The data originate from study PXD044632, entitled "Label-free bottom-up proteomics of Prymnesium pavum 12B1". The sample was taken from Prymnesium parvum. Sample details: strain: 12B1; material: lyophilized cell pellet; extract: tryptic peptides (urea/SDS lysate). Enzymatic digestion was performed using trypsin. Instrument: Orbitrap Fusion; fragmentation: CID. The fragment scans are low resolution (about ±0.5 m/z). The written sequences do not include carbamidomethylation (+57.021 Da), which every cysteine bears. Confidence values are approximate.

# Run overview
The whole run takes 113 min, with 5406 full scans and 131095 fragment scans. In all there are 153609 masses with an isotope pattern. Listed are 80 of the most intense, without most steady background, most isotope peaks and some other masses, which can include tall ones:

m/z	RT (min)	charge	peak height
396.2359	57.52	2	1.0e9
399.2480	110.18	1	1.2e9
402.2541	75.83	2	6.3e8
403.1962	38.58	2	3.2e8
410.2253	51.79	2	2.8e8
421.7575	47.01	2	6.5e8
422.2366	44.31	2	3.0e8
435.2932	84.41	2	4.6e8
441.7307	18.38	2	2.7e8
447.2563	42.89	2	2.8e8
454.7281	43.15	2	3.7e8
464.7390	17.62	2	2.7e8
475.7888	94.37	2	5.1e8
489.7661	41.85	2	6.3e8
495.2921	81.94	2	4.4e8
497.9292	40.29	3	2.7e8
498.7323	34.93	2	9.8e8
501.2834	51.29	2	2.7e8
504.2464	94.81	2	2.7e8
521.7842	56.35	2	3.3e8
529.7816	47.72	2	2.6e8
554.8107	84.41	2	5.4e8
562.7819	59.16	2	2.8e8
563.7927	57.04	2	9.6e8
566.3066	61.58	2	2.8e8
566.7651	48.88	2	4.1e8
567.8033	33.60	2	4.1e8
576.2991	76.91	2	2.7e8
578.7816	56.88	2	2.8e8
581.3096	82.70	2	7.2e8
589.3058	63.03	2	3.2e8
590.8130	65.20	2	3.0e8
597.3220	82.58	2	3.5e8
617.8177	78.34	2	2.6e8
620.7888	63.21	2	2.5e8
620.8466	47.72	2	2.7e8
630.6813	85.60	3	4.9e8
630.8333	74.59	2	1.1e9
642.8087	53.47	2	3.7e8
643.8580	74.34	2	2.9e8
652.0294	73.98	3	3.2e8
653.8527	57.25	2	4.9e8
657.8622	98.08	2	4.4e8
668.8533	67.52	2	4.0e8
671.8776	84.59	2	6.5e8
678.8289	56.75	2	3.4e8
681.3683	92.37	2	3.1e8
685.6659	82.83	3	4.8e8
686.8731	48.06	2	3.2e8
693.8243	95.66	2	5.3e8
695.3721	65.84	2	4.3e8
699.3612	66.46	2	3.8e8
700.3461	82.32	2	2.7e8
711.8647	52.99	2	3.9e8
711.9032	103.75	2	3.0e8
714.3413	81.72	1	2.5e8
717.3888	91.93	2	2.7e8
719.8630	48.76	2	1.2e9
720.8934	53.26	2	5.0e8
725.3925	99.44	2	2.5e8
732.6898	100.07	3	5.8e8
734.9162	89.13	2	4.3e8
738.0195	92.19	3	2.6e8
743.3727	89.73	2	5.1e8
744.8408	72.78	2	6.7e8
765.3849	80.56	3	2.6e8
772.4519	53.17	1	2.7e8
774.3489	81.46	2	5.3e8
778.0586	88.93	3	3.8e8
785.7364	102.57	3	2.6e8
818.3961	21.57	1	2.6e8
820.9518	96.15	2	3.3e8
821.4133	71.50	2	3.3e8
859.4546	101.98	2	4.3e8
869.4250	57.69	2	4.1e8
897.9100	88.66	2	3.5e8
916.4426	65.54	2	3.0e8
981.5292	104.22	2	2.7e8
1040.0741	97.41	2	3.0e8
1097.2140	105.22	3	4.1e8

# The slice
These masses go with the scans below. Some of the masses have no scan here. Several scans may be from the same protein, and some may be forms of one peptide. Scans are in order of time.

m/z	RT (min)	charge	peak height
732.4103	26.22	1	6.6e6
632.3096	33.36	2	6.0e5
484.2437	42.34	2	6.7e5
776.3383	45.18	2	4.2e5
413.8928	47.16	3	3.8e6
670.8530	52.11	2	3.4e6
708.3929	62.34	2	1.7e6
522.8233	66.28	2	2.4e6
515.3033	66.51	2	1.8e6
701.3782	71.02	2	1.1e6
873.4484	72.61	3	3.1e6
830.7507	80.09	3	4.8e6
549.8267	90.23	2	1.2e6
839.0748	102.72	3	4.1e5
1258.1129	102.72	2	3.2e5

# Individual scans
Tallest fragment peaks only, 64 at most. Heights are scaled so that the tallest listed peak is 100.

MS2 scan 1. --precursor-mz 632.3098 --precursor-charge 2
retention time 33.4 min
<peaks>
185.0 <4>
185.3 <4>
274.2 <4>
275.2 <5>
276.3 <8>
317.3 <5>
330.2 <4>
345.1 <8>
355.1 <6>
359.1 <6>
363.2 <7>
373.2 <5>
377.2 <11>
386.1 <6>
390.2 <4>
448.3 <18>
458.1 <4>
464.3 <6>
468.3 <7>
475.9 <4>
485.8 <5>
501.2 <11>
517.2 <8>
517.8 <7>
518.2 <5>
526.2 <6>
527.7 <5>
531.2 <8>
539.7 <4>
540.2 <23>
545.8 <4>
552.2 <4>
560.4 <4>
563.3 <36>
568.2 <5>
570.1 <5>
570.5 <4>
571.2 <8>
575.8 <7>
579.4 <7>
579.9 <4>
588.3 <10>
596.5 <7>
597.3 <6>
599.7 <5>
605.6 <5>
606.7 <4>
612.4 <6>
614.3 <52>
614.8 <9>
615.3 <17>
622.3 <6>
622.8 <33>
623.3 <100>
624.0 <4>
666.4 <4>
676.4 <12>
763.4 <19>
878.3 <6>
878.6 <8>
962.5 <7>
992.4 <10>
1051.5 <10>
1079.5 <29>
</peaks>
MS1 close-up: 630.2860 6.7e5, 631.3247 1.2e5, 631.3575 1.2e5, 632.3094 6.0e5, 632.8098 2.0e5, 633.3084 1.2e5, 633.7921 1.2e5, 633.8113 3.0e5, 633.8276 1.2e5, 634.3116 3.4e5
Labelled peaks:
b2: 185.3
y2: 276.3
y3: 377.2
y4: 448.3
b5: 501.2
y10(2+): 540.2
y5: 563.3
b6-17: 571.2
y11(2+): 575.8
b6: 588.3
prec-18(2+): 623.3
y6: 676.4
y7: 763.4
y9: 992.4
y10: 1079.5
First choice: LASNDSIDATTR
ID confidence: 99%
Protein: Kinesin motor domain-containing protein (AB1Y20_002680, A0AB34J8L9)

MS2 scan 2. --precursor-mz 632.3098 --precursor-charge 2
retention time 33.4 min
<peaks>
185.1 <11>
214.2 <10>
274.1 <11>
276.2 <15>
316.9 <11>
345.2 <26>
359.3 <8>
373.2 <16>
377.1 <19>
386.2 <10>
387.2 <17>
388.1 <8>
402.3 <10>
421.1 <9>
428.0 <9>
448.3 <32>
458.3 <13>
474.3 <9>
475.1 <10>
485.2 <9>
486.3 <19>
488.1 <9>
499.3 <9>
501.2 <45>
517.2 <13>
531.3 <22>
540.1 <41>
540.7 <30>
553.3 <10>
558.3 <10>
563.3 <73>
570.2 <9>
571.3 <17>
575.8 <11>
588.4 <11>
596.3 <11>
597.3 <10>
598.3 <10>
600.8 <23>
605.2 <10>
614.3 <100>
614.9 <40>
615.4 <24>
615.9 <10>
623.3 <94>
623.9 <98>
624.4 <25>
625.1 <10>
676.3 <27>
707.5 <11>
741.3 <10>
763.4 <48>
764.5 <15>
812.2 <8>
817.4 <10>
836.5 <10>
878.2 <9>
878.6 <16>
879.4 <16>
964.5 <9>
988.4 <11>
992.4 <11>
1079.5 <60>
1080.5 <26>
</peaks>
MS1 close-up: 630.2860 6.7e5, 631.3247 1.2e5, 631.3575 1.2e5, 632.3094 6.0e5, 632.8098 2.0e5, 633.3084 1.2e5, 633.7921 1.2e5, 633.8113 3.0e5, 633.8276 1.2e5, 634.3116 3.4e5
The same precursor as scan 1 and at about the same time. Shared peaks include scan 1's y4, y5, y6, y7, y9, y10, y10(2+) and y11(2+).
Labelled peaks:
b2: 185.1
y2: 276.2
y3: 377.1
b4: 386.2
y4: 448.3
b5: 501.2
y10(2+): 540.1
y5: 563.3
b6-18: 570.2
b6-17: 571.3
y11(2+): 575.8
b6: 588.4
prec-18(2+): 623.3
y6: 676.3
y7: 763.4
y7 iso1: 764.5
y8: 878.6
y9: 992.4
y10: 1079.5
y10 iso1: 1080.5
First choice: LASNDSIDATTR
ID confidence: 99%
Protein: Kinesin motor domain-containing protein (AB1Y20_002680, A0AB34J8L9)

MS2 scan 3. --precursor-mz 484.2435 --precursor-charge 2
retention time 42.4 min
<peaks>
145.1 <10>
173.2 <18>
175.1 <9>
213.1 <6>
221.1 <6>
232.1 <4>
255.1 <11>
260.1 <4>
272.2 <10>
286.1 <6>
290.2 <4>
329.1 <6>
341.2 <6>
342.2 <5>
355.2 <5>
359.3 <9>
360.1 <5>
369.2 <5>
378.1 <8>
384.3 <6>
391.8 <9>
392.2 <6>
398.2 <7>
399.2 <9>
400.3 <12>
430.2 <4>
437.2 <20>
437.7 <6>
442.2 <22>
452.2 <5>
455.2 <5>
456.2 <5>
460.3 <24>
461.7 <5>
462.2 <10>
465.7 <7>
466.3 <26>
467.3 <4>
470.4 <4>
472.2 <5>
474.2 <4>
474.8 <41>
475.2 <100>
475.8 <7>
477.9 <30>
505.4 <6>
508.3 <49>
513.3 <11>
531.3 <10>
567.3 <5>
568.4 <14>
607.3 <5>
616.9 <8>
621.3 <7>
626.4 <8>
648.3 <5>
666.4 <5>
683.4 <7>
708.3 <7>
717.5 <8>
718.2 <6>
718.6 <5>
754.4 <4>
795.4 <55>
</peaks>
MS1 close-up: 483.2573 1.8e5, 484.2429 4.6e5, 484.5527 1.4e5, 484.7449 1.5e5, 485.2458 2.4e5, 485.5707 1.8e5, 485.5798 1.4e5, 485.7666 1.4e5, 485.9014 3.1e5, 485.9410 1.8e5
Labelled peaks:
a2: 145.1
b2: 173.2
y1: 175.1
a3: 232.1
b3: 260.1
y2-18: 272.2
y2: 290.2
b4-18: 329.1
y3: 437.2
b5-18: 442.2
b5: 460.3
prec-18(2+): 475.2
y4: 508.3
b6-18: 513.3
b6: 531.3
y5: 621.3
y6: 708.3
y7: 795.4
First choice: TASSIAFDR
ID confidence: 99%
Protein: Vacuolar protein sorting-associated protein 54 (AB1Y20_008408, A0AB34IUF3)

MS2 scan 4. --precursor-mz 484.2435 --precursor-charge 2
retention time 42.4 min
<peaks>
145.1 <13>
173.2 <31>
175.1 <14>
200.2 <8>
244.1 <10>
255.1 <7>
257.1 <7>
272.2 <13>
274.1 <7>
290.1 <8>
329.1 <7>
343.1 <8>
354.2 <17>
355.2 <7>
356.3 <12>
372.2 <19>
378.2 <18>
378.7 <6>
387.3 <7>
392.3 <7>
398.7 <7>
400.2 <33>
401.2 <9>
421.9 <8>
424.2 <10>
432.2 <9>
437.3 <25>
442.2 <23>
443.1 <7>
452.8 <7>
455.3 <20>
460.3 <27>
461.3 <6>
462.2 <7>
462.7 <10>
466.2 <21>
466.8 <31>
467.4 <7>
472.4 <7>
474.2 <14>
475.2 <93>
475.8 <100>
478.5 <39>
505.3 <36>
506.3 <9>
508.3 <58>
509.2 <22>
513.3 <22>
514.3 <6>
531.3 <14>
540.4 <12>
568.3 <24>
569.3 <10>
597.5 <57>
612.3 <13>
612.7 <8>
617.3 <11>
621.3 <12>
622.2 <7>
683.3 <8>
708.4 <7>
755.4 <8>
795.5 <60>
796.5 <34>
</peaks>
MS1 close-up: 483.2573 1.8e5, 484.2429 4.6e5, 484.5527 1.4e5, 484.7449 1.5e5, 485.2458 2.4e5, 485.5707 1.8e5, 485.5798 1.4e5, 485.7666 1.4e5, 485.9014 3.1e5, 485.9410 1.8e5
The same precursor as scan 3 and at about the same time. The peaks in common include that scan's b6, y1, y2, y3, y4, y5, y6 and y7.
Labelled peaks:
a2: 145.1
b2: 173.2
y1: 175.1
y2-18: 272.2
y2: 290.1
y3: 437.3
b5-18: 442.2
b5-18 iso1: 443.1
b5: 460.3
b5 iso1: 461.3
prec-18(2+): 475.2
y4: 508.3
y4 iso1: 509.2
b6-18: 513.3
b6-18 iso1: 514.3
b6: 531.3
y5: 621.3
y6: 708.4
y7: 795.5
y7 iso1: 796.5
First choice: TASSIAFDR
ID confidence: 99%
Protein: Vacuolar protein sorting-associated protein 54 (AB1Y20_008408, A0AB34IUF3)

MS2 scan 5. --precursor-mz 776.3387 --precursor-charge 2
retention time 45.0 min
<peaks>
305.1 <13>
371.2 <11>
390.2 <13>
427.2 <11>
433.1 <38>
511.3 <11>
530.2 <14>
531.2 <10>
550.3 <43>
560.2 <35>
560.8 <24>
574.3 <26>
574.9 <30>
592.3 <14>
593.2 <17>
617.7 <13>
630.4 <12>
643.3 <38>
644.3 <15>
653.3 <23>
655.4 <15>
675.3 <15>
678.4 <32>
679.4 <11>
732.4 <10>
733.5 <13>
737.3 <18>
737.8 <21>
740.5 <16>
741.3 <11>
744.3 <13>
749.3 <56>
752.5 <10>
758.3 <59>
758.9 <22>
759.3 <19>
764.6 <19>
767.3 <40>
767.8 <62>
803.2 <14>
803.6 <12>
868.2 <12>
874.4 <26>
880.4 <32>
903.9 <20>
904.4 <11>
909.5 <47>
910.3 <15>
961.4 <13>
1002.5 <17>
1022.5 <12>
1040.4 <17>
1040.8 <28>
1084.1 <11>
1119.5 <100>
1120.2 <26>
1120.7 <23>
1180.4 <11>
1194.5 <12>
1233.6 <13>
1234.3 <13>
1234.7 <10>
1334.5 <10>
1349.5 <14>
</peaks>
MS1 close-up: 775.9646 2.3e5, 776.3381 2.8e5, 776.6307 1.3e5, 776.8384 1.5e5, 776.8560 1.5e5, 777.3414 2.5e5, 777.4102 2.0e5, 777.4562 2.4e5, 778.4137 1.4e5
Labelled peaks:
y4: 390.2
b4: 433.1
b5: 530.2
y5: 550.3
y10(2+): 560.2
b6: 643.3
b6 iso1: 644.3
y12(2+): 675.3
y6: 678.4
y6 iso1: 679.4
y7-17: 732.4
y7: 749.3
prec-18(2+): 767.8
b7: 803.2
b8: 874.4
y8: 909.5
y8 iso1: 910.3
b9: 1002.5
y9: 1022.5
y10: 1119.5
b11: 1233.6
b12: 1334.5
y12: 1349.5
First choice: TTDDPLCAQCATAK
ID confidence: 99%
Protein: Cellulase (AB1Y20_018203, A0AB34JR61)

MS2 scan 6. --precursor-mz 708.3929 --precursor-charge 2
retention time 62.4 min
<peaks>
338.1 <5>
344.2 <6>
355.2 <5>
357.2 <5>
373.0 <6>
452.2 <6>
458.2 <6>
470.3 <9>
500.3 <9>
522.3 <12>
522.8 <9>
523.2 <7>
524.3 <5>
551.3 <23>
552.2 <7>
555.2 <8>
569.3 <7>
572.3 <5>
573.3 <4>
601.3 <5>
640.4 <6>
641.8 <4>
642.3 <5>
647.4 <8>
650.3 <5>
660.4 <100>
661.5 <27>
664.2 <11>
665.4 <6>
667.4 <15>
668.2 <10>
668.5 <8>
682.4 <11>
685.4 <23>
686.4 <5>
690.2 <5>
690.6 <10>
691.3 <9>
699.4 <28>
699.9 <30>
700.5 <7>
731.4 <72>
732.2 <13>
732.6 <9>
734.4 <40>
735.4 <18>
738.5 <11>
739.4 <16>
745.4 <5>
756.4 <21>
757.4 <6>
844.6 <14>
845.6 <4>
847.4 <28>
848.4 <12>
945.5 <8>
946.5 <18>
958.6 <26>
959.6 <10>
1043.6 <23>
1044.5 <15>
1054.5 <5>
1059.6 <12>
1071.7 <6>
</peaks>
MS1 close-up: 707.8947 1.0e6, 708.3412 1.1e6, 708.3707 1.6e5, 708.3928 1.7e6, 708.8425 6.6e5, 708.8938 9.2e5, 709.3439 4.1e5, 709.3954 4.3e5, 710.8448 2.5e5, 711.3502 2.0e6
Labelled peaks:
b5: 458.2
b6-17: 555.2
b6: 572.3
y6-18: 642.3
y6: 660.4
y6 iso1: 661.5
b7-18: 667.4
b7: 685.4
b7 iso1: 686.4
prec-18(2+): 699.4
y7: 731.4
y7 iso1: 732.2
b8-18: 738.5
b8-17: 739.4
b8: 756.4
b8 iso1: 757.4
y8: 844.6
y8 iso1: 845.6
y9: 958.6
y9 iso1: 959.6
y10-17: 1054.5
y10: 1071.7
First choice: VTGSLNLAPTSTVR
ID confidence: 90%
Protein: Endoplasmic reticulum vesicle transporter C-terminal domain-containing protein (AB1Y20_010665, A0AB34IP82)

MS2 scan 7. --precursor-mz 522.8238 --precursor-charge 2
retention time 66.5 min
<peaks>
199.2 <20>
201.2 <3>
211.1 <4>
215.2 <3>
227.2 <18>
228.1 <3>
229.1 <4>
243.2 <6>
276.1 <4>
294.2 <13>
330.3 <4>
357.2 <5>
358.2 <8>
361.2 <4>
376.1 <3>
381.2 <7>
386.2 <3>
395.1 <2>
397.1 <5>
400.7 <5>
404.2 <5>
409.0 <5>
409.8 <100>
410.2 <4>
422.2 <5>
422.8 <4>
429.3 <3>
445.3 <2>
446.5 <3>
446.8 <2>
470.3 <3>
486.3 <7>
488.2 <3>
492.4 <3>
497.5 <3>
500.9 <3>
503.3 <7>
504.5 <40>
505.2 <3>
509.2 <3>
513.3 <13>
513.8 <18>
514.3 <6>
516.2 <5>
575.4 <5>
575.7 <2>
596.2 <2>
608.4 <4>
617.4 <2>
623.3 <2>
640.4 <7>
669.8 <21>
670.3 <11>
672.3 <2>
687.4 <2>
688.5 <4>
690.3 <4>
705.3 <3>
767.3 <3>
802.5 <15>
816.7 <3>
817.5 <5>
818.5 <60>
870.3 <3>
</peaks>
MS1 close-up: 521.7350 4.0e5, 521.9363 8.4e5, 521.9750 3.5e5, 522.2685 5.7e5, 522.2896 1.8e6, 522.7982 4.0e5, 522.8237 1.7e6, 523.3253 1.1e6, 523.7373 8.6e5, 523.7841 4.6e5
Labelled peaks:
a2: 199.2
b2: 227.2
y2-18: 276.1
y2: 294.2
y3-18: 404.2
y7(2+): 409.8
y3: 422.2
prec-18(2+): 513.8
y5: 608.4
b6: 623.3
y7: 818.5
First choice: LLPLADKFK
ID confidence: 95%
Protein: Uncharacterized protein (AB1Y20_000171, A0AB34K4P5)

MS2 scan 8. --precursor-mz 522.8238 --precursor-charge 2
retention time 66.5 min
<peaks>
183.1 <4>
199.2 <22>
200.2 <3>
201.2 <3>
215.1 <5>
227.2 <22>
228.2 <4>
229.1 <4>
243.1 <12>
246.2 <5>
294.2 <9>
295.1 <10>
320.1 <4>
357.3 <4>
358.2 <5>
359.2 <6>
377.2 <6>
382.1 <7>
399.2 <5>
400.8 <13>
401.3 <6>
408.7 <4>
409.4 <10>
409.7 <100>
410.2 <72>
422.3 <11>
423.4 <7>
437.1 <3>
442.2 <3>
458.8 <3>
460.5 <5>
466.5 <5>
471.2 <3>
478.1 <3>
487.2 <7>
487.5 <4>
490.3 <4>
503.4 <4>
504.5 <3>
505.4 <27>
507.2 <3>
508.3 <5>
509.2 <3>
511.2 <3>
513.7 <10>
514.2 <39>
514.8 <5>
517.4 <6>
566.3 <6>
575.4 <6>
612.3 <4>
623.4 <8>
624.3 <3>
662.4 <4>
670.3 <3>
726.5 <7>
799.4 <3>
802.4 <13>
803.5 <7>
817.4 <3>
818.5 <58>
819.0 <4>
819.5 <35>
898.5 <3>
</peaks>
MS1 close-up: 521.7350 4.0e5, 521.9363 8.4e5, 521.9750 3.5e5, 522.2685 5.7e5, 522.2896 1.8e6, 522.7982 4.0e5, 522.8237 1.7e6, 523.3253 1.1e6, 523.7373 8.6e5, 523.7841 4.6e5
Same precursor as scan 7 and at about the same time. Shared peaks include that scan's b2, b6, y2, y3, y7 and y7(2+).
Labelled peaks:
a2: 199.2
b2: 227.2
y2: 294.2
y7-18(2+): 400.8
y7(2+): 409.7
y3: 422.3
b5-18: 490.3
b5: 508.3
prec-18(2+): 514.2
b6: 623.4
b6 iso1: 624.3
y7: 818.5
b8: 898.5
First choice: LLPLADKFK
ID confidence: 99%
Protein: Uncharacterized protein (AB1Y20_000171, A0AB34K4P5)

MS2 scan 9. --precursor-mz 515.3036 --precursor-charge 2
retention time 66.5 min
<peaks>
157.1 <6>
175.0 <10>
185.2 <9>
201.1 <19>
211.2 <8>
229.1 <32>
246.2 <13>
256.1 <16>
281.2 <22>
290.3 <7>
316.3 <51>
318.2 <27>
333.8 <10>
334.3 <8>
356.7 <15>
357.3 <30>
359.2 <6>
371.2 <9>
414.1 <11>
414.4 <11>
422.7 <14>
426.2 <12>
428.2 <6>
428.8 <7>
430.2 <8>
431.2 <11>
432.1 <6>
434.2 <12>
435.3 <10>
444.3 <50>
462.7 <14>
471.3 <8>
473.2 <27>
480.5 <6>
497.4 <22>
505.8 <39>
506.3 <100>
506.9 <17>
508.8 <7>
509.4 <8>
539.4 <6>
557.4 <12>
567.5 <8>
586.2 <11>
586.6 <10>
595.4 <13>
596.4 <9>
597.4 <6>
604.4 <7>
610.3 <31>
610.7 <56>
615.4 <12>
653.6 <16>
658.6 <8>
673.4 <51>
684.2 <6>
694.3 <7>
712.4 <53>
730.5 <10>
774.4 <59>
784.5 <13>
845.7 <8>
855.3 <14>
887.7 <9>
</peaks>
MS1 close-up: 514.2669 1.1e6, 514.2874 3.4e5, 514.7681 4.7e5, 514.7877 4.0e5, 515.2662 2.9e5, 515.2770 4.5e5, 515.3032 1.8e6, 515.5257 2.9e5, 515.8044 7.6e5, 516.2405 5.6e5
Labelled peaks:
y1-18: 157.1
y1: 175.0
y2-17: 229.1
y2: 246.2
b3: 256.1
b4: 357.3
y3: 359.2
b5-18: 426.2
b5: 444.3
y4: 473.2
prec-18(2+): 506.3
b6-18: 539.4
b6: 557.4
y5: 586.2
y6: 673.4
y7: 774.4
b8: 784.5
b9: 855.3
y8: 887.7
First choice: AALTSLNLAR
ID confidence: 99%
Protein: Tetratricopeptide repeat protein 21B (AB1Y20_005173, A0AB34J3V1)

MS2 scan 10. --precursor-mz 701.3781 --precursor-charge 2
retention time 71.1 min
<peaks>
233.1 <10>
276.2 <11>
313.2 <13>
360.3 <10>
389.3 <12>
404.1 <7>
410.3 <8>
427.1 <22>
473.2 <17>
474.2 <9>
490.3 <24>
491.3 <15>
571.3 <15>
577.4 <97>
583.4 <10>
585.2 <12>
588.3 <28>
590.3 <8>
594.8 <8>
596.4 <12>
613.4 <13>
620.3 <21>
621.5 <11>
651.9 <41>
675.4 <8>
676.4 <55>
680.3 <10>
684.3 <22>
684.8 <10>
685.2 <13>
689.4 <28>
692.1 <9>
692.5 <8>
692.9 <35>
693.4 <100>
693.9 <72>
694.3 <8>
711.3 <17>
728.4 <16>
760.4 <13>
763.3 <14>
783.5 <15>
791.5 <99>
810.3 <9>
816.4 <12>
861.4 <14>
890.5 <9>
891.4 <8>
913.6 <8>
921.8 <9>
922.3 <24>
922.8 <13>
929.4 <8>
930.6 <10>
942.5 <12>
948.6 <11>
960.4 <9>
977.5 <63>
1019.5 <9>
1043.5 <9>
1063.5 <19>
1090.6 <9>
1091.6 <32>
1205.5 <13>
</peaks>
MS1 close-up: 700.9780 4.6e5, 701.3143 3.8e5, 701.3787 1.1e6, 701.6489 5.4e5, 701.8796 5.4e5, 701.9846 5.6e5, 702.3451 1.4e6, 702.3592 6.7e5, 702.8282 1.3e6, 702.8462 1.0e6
Labelled peaks:
b3: 313.2
y3: 360.3
y4: 473.2
y5: 620.3
y5 iso1: 621.5
prec-18(2+): 692.5
b7: 711.3
y8: 890.5
b9: 929.4
First choice: AQLAQQAAFLQGR
ID confidence: 90%
Protein: Endoplasmic reticulum vesicle transporter C-terminal domain-containing protein (AB1Y20_010665, A0AB34IP82)

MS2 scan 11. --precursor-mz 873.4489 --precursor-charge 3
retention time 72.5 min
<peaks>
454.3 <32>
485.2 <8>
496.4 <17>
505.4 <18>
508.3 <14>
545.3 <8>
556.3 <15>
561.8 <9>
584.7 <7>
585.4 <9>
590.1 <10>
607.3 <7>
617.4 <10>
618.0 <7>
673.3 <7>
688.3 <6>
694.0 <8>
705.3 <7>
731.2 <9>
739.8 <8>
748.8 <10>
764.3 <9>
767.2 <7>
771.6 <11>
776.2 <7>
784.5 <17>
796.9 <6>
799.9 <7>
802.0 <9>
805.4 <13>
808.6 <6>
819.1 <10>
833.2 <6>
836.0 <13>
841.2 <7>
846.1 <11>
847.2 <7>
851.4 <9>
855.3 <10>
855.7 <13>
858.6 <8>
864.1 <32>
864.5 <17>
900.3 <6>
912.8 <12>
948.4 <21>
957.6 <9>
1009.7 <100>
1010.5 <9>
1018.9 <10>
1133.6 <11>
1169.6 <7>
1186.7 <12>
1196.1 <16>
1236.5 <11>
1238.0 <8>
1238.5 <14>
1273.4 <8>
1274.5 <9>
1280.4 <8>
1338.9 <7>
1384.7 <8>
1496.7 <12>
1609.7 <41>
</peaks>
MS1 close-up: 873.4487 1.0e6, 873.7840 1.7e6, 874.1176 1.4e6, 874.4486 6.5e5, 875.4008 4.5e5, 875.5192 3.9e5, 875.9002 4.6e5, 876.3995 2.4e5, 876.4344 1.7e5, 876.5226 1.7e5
Labelled peaks:
y4: 454.3
y9(2+): 505.4
y10(2+): 561.8
y11-18(2+): 617.4
b6-17: 688.3
b6: 705.3
b13(2+): 748.8
y20(3+): 764.3
y7: 784.5
b14(2+) or a7: 805.4
b7: 833.2
y15(2+): 836.0
y8: 912.8
b8: 948.4
y17(2+): 957.6
y9: 1009.7
y9 iso1: 1010.5
b18(2+): 1018.9
b10: 1133.6
y21(2+): 1196.1
b11: 1280.4
y12: 1338.9
b13: 1496.7
b14: 1609.7
First choice: KVTNFDQDGQFSELPQTTKPPLK
ID confidence: 99%
Protein: Uncharacterized protein (AB1Y20_000171, A0AB34K4P5)

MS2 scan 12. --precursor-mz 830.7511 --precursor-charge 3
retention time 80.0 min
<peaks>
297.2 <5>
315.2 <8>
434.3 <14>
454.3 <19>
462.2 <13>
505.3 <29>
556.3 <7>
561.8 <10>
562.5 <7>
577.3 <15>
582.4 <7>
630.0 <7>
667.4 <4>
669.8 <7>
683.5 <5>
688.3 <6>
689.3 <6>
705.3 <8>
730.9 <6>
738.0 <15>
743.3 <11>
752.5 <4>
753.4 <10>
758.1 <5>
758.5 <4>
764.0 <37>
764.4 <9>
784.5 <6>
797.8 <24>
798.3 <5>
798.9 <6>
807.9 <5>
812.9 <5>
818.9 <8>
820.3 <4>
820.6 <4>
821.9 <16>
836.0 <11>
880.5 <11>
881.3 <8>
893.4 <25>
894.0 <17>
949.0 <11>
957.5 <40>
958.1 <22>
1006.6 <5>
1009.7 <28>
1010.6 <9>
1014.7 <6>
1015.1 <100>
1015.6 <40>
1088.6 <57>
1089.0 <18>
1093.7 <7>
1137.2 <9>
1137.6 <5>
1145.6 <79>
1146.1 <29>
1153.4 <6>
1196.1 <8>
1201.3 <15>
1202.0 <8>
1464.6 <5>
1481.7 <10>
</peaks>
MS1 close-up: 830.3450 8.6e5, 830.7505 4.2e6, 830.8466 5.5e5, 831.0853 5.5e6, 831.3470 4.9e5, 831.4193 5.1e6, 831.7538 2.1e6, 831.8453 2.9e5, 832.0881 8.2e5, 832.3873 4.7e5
Against scan 11, the neutral mass is about 128.09 Da lighter. Recurring here: that scan's y7, y9, y9(2+), y10(2+), y15(2+), y17(2+), y20(3+) and y21(2+). Moved by the same mass: scan 11's b6 to 577.3 (b5 here), b7 to 705.3 (b6 here), b8 to 820.3 (b7 here), b14 to 1481.7 (b13 here).
Labelled peaks:
b3-18: 297.2
b3: 315.2
a4: 434.3
y4: 454.3
b4: 462.2
y9(2+): 505.3
y10(2+): 561.8
b5: 577.3
y5: 582.4
y12(2+): 669.8
y6: 683.5
b6-17: 688.3
b6: 705.3
y13(2+): 743.3
y20(3+): 764.0
y7: 784.5
y21(3+): 797.8
b7: 820.3
y15(2+): 836.0
y16(2+): 893.4
y17(2+): 957.5
y9: 1009.7
y9 iso1: 1010.6
y18(2+): 1015.1
y19(2+): 1088.6
y20(2+): 1145.6
y21(2+): 1196.1
b13-17: 1464.6
b13: 1481.7
First choice: VTNFDQDGQFSELPQTTKPPLK
ID confidence: 99%
Protein: Uncharacterized protein (AB1Y20_000171, A0AB34K4P5)

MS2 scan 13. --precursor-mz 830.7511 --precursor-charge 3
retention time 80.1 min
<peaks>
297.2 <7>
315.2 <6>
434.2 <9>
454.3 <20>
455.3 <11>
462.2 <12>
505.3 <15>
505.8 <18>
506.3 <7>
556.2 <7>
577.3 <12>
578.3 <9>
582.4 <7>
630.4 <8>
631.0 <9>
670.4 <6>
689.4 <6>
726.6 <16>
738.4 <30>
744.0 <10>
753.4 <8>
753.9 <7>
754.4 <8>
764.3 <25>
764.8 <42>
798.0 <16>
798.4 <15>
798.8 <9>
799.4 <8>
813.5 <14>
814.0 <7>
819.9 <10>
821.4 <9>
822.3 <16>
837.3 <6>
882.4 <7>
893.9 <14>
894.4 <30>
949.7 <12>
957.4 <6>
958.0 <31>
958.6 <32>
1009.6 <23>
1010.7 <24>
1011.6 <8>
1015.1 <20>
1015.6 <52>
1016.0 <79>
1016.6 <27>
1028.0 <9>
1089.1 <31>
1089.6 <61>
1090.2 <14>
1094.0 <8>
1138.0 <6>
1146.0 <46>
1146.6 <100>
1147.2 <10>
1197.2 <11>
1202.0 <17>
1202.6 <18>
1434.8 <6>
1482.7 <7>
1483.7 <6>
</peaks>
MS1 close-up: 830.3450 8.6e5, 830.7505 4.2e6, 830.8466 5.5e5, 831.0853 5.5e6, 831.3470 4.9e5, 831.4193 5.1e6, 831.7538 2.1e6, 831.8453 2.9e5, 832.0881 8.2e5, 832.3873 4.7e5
Same precursor as scan 12 and at about the same time. Recurring here: that scan's y9, y9(2+), y16(2+), y17(2+), y18(2+), y20(2+), y20(3+) and y21(3+).
Labelled peaks:
b3-18: 297.2
b3: 315.2
a4: 434.2
y4: 454.3
b4: 462.2
y9(2+): 505.3
b5: 577.3
y5: 582.4
y12(2+): 670.4
y20(3+): 764.3
y21(3+): 798.0
y16(2+): 893.9
y17(2+): 958.0
y9: 1009.6
y18(2+): 1015.1
y20(2+): 1146.0
First choice: VTNFDQDGQFSELPQTTKPPLK
ID confidence: 90%
Protein: Uncharacterized protein (AB1Y20_000171, A0AB34K4P5)

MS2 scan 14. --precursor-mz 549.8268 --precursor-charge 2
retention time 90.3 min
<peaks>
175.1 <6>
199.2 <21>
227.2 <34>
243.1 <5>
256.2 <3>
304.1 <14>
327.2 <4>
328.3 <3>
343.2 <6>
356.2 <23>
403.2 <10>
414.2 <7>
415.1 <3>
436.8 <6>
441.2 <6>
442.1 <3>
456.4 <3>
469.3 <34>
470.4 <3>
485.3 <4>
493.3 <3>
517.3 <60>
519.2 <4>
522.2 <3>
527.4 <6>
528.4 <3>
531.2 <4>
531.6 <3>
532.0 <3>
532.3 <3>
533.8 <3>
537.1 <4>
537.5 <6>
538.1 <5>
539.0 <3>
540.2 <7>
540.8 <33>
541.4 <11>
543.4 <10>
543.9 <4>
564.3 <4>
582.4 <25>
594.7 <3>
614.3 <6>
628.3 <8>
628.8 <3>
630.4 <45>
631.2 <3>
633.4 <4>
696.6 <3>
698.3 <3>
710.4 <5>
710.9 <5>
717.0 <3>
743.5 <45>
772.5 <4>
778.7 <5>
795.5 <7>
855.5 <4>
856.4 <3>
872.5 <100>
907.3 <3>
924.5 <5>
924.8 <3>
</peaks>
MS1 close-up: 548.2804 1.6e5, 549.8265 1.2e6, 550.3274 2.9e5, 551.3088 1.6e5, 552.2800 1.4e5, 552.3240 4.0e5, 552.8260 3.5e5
Labelled peaks:
y1: 175.1
a2: 199.2
b2: 227.2
y2: 304.1
b3: 356.2
y3: 403.2
y7(2+): 436.8
b4: 469.3
b4 iso1: 470.4
y8(2+): 493.3
y4: 517.3
prec-18(2+): 540.8
b5-18: 564.3
b5: 582.4
y5: 630.4
y5 iso1: 631.2
b6: 696.6
y6: 743.5
b7: 795.5
y7-17: 855.5
y7: 872.5
b8: 924.5
First choice: LLELLNVER
ID confidence: 99%
Protein: Tetratricopeptide repeat protein 21B (AB1Y20_005173, A0AB34J3V1)

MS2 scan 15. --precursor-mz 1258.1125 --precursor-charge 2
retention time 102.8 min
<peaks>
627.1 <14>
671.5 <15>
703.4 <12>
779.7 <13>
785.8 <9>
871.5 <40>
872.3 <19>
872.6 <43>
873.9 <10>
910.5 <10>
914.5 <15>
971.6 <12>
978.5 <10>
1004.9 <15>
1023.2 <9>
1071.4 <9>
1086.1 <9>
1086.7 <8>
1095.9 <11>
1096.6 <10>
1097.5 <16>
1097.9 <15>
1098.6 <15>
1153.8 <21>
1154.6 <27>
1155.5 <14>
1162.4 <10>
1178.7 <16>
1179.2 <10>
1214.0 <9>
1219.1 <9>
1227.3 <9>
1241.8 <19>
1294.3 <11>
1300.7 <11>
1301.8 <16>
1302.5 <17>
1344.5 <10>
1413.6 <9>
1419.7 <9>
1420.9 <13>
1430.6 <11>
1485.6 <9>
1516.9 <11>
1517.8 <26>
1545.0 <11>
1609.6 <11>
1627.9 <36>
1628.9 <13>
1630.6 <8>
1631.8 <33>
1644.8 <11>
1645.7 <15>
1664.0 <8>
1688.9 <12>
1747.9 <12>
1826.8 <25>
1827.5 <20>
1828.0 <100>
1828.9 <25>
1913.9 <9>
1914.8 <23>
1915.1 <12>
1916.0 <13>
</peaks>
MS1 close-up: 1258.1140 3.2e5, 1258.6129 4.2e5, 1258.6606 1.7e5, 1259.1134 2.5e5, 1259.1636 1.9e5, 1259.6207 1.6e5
Labelled peaks:
b7-18: 671.5
a10: 971.6
b11: 1086.7
y10: 1097.5
y11: 1154.6
y11 iso1: 1155.5
y12: 1301.8
y14: 1516.9
y15: 1630.6
y17: 1826.8
y18: 1913.9
First choice: VAGNFLSPVNSQFGPTCYSLASAK
ID confidence: 90%
Protein: Cellulase (AB1Y20_018203, A0AB34JR61)

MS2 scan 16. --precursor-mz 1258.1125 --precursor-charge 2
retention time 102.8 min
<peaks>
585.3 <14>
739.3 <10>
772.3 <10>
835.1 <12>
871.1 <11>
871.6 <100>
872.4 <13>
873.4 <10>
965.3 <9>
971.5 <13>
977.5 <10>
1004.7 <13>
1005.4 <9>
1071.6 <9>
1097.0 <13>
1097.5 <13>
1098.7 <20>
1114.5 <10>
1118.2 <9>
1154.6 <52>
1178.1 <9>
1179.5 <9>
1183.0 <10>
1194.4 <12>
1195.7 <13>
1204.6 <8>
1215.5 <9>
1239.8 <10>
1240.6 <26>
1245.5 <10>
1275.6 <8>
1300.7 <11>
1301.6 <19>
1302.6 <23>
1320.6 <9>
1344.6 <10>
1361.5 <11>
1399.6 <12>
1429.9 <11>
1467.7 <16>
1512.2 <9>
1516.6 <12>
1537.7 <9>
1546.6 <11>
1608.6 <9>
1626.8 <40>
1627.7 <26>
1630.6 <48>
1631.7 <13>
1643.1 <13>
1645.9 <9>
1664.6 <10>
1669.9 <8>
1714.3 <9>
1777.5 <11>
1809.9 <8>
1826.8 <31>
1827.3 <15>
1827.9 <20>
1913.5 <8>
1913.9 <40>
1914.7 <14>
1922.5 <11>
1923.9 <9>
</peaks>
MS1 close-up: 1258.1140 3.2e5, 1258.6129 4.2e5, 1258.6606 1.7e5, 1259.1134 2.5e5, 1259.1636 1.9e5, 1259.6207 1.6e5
Same precursor as scan 15 and at about the same time. Shared peaks include scan 15's y10, y11, y12, y14, y15, y17 and y18.
Labelled peaks:
b6-17: 585.3
y7: 739.3
a10: 971.5
y10: 1097.5
y11: 1154.6
y12: 1301.6
b13-17: 1344.6
y14: 1516.6
y15: 1630.6
y15 iso1: 1631.7
y17-17: 1809.9
y17: 1826.8
y18: 1913.9
First choice: VAGNFLSPVNSQFGPTCYSLASAK
ID confidence: 90%
Protein: Cellulase (AB1Y20_018203, A0AB34JR61)

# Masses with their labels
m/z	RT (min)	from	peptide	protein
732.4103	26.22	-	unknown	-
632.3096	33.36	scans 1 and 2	LASNDSIDATTR	Kinesin motor domain-containing protein (A0AB34J8L9)
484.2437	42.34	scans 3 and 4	TASSIAFDR	Vacuolar protein sorting-associated protein 54 (A0AB34IUF3)
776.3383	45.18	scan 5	TTDDPLCAQCATAK	Cellulase (A0AB34JR61)
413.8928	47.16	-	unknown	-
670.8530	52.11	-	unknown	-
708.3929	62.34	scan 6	VTGSLNLAPTSTVR	Endoplasmic reticulum vesicle transporter C-terminal domain-containing protein (A0AB34IP82)
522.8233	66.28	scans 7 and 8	LLPLADKFK	Uncharacterized protein (A0AB34K4P5)
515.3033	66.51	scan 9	AALTSLNLAR	Tetratricopeptide repeat protein 21B (A0AB34J3V1)
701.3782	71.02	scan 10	AQLAQQAAFLQGR	Endoplasmic reticulum vesicle transporter C-terminal domain-containing protein (A0AB34IP82)
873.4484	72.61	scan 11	KVTNFDQDGQFSELPQTTKPPLK	Uncharacterized protein (A0AB34K4P5)
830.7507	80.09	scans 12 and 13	VTNFDQDGQFSELPQTTKPPLK	Uncharacterized protein (A0AB34K4P5)
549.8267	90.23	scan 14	LLELLNVER	Tetratricopeptide repeat protein 21B (A0AB34J3V1)
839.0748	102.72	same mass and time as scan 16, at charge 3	VAGNFLSPVNSQFGPTCYSLASAK	Cellulase (A0AB34JR61)
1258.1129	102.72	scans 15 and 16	VAGNFLSPVNSQFGPTCYSLASAK	Cellulase (A0AB34JR61)

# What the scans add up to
- Scans 5, 15 and 16: 2 peptides of Cellulase (AB1Y20_018203, A0AB34JR61). These scans cover residues 80-103 and 372-385 of its 462 residues.
- Scans 6 and 10: 2 peptides of Endoplasmic reticulum vesicle transporter C-terminal domain-containing protein (AB1Y20_010665, A0AB34IP82). These scans cover residues 173-185 and 441-454 of its 618 residues.
- Scans 7, 8, 11, 12 and 13: 3 peptides of Uncharacterized protein (AB1Y20_000171, A0AB34K4P5). These scans cover residues 30-52 and 96-104 of its 177 residues.
- Scans 9 and 14: 2 peptides of Tetratricopeptide repeat protein 21B (AB1Y20_005173, A0AB34J3V1). These scans cover residues 1061-1070 and 1153-1161 of its 1323 residues.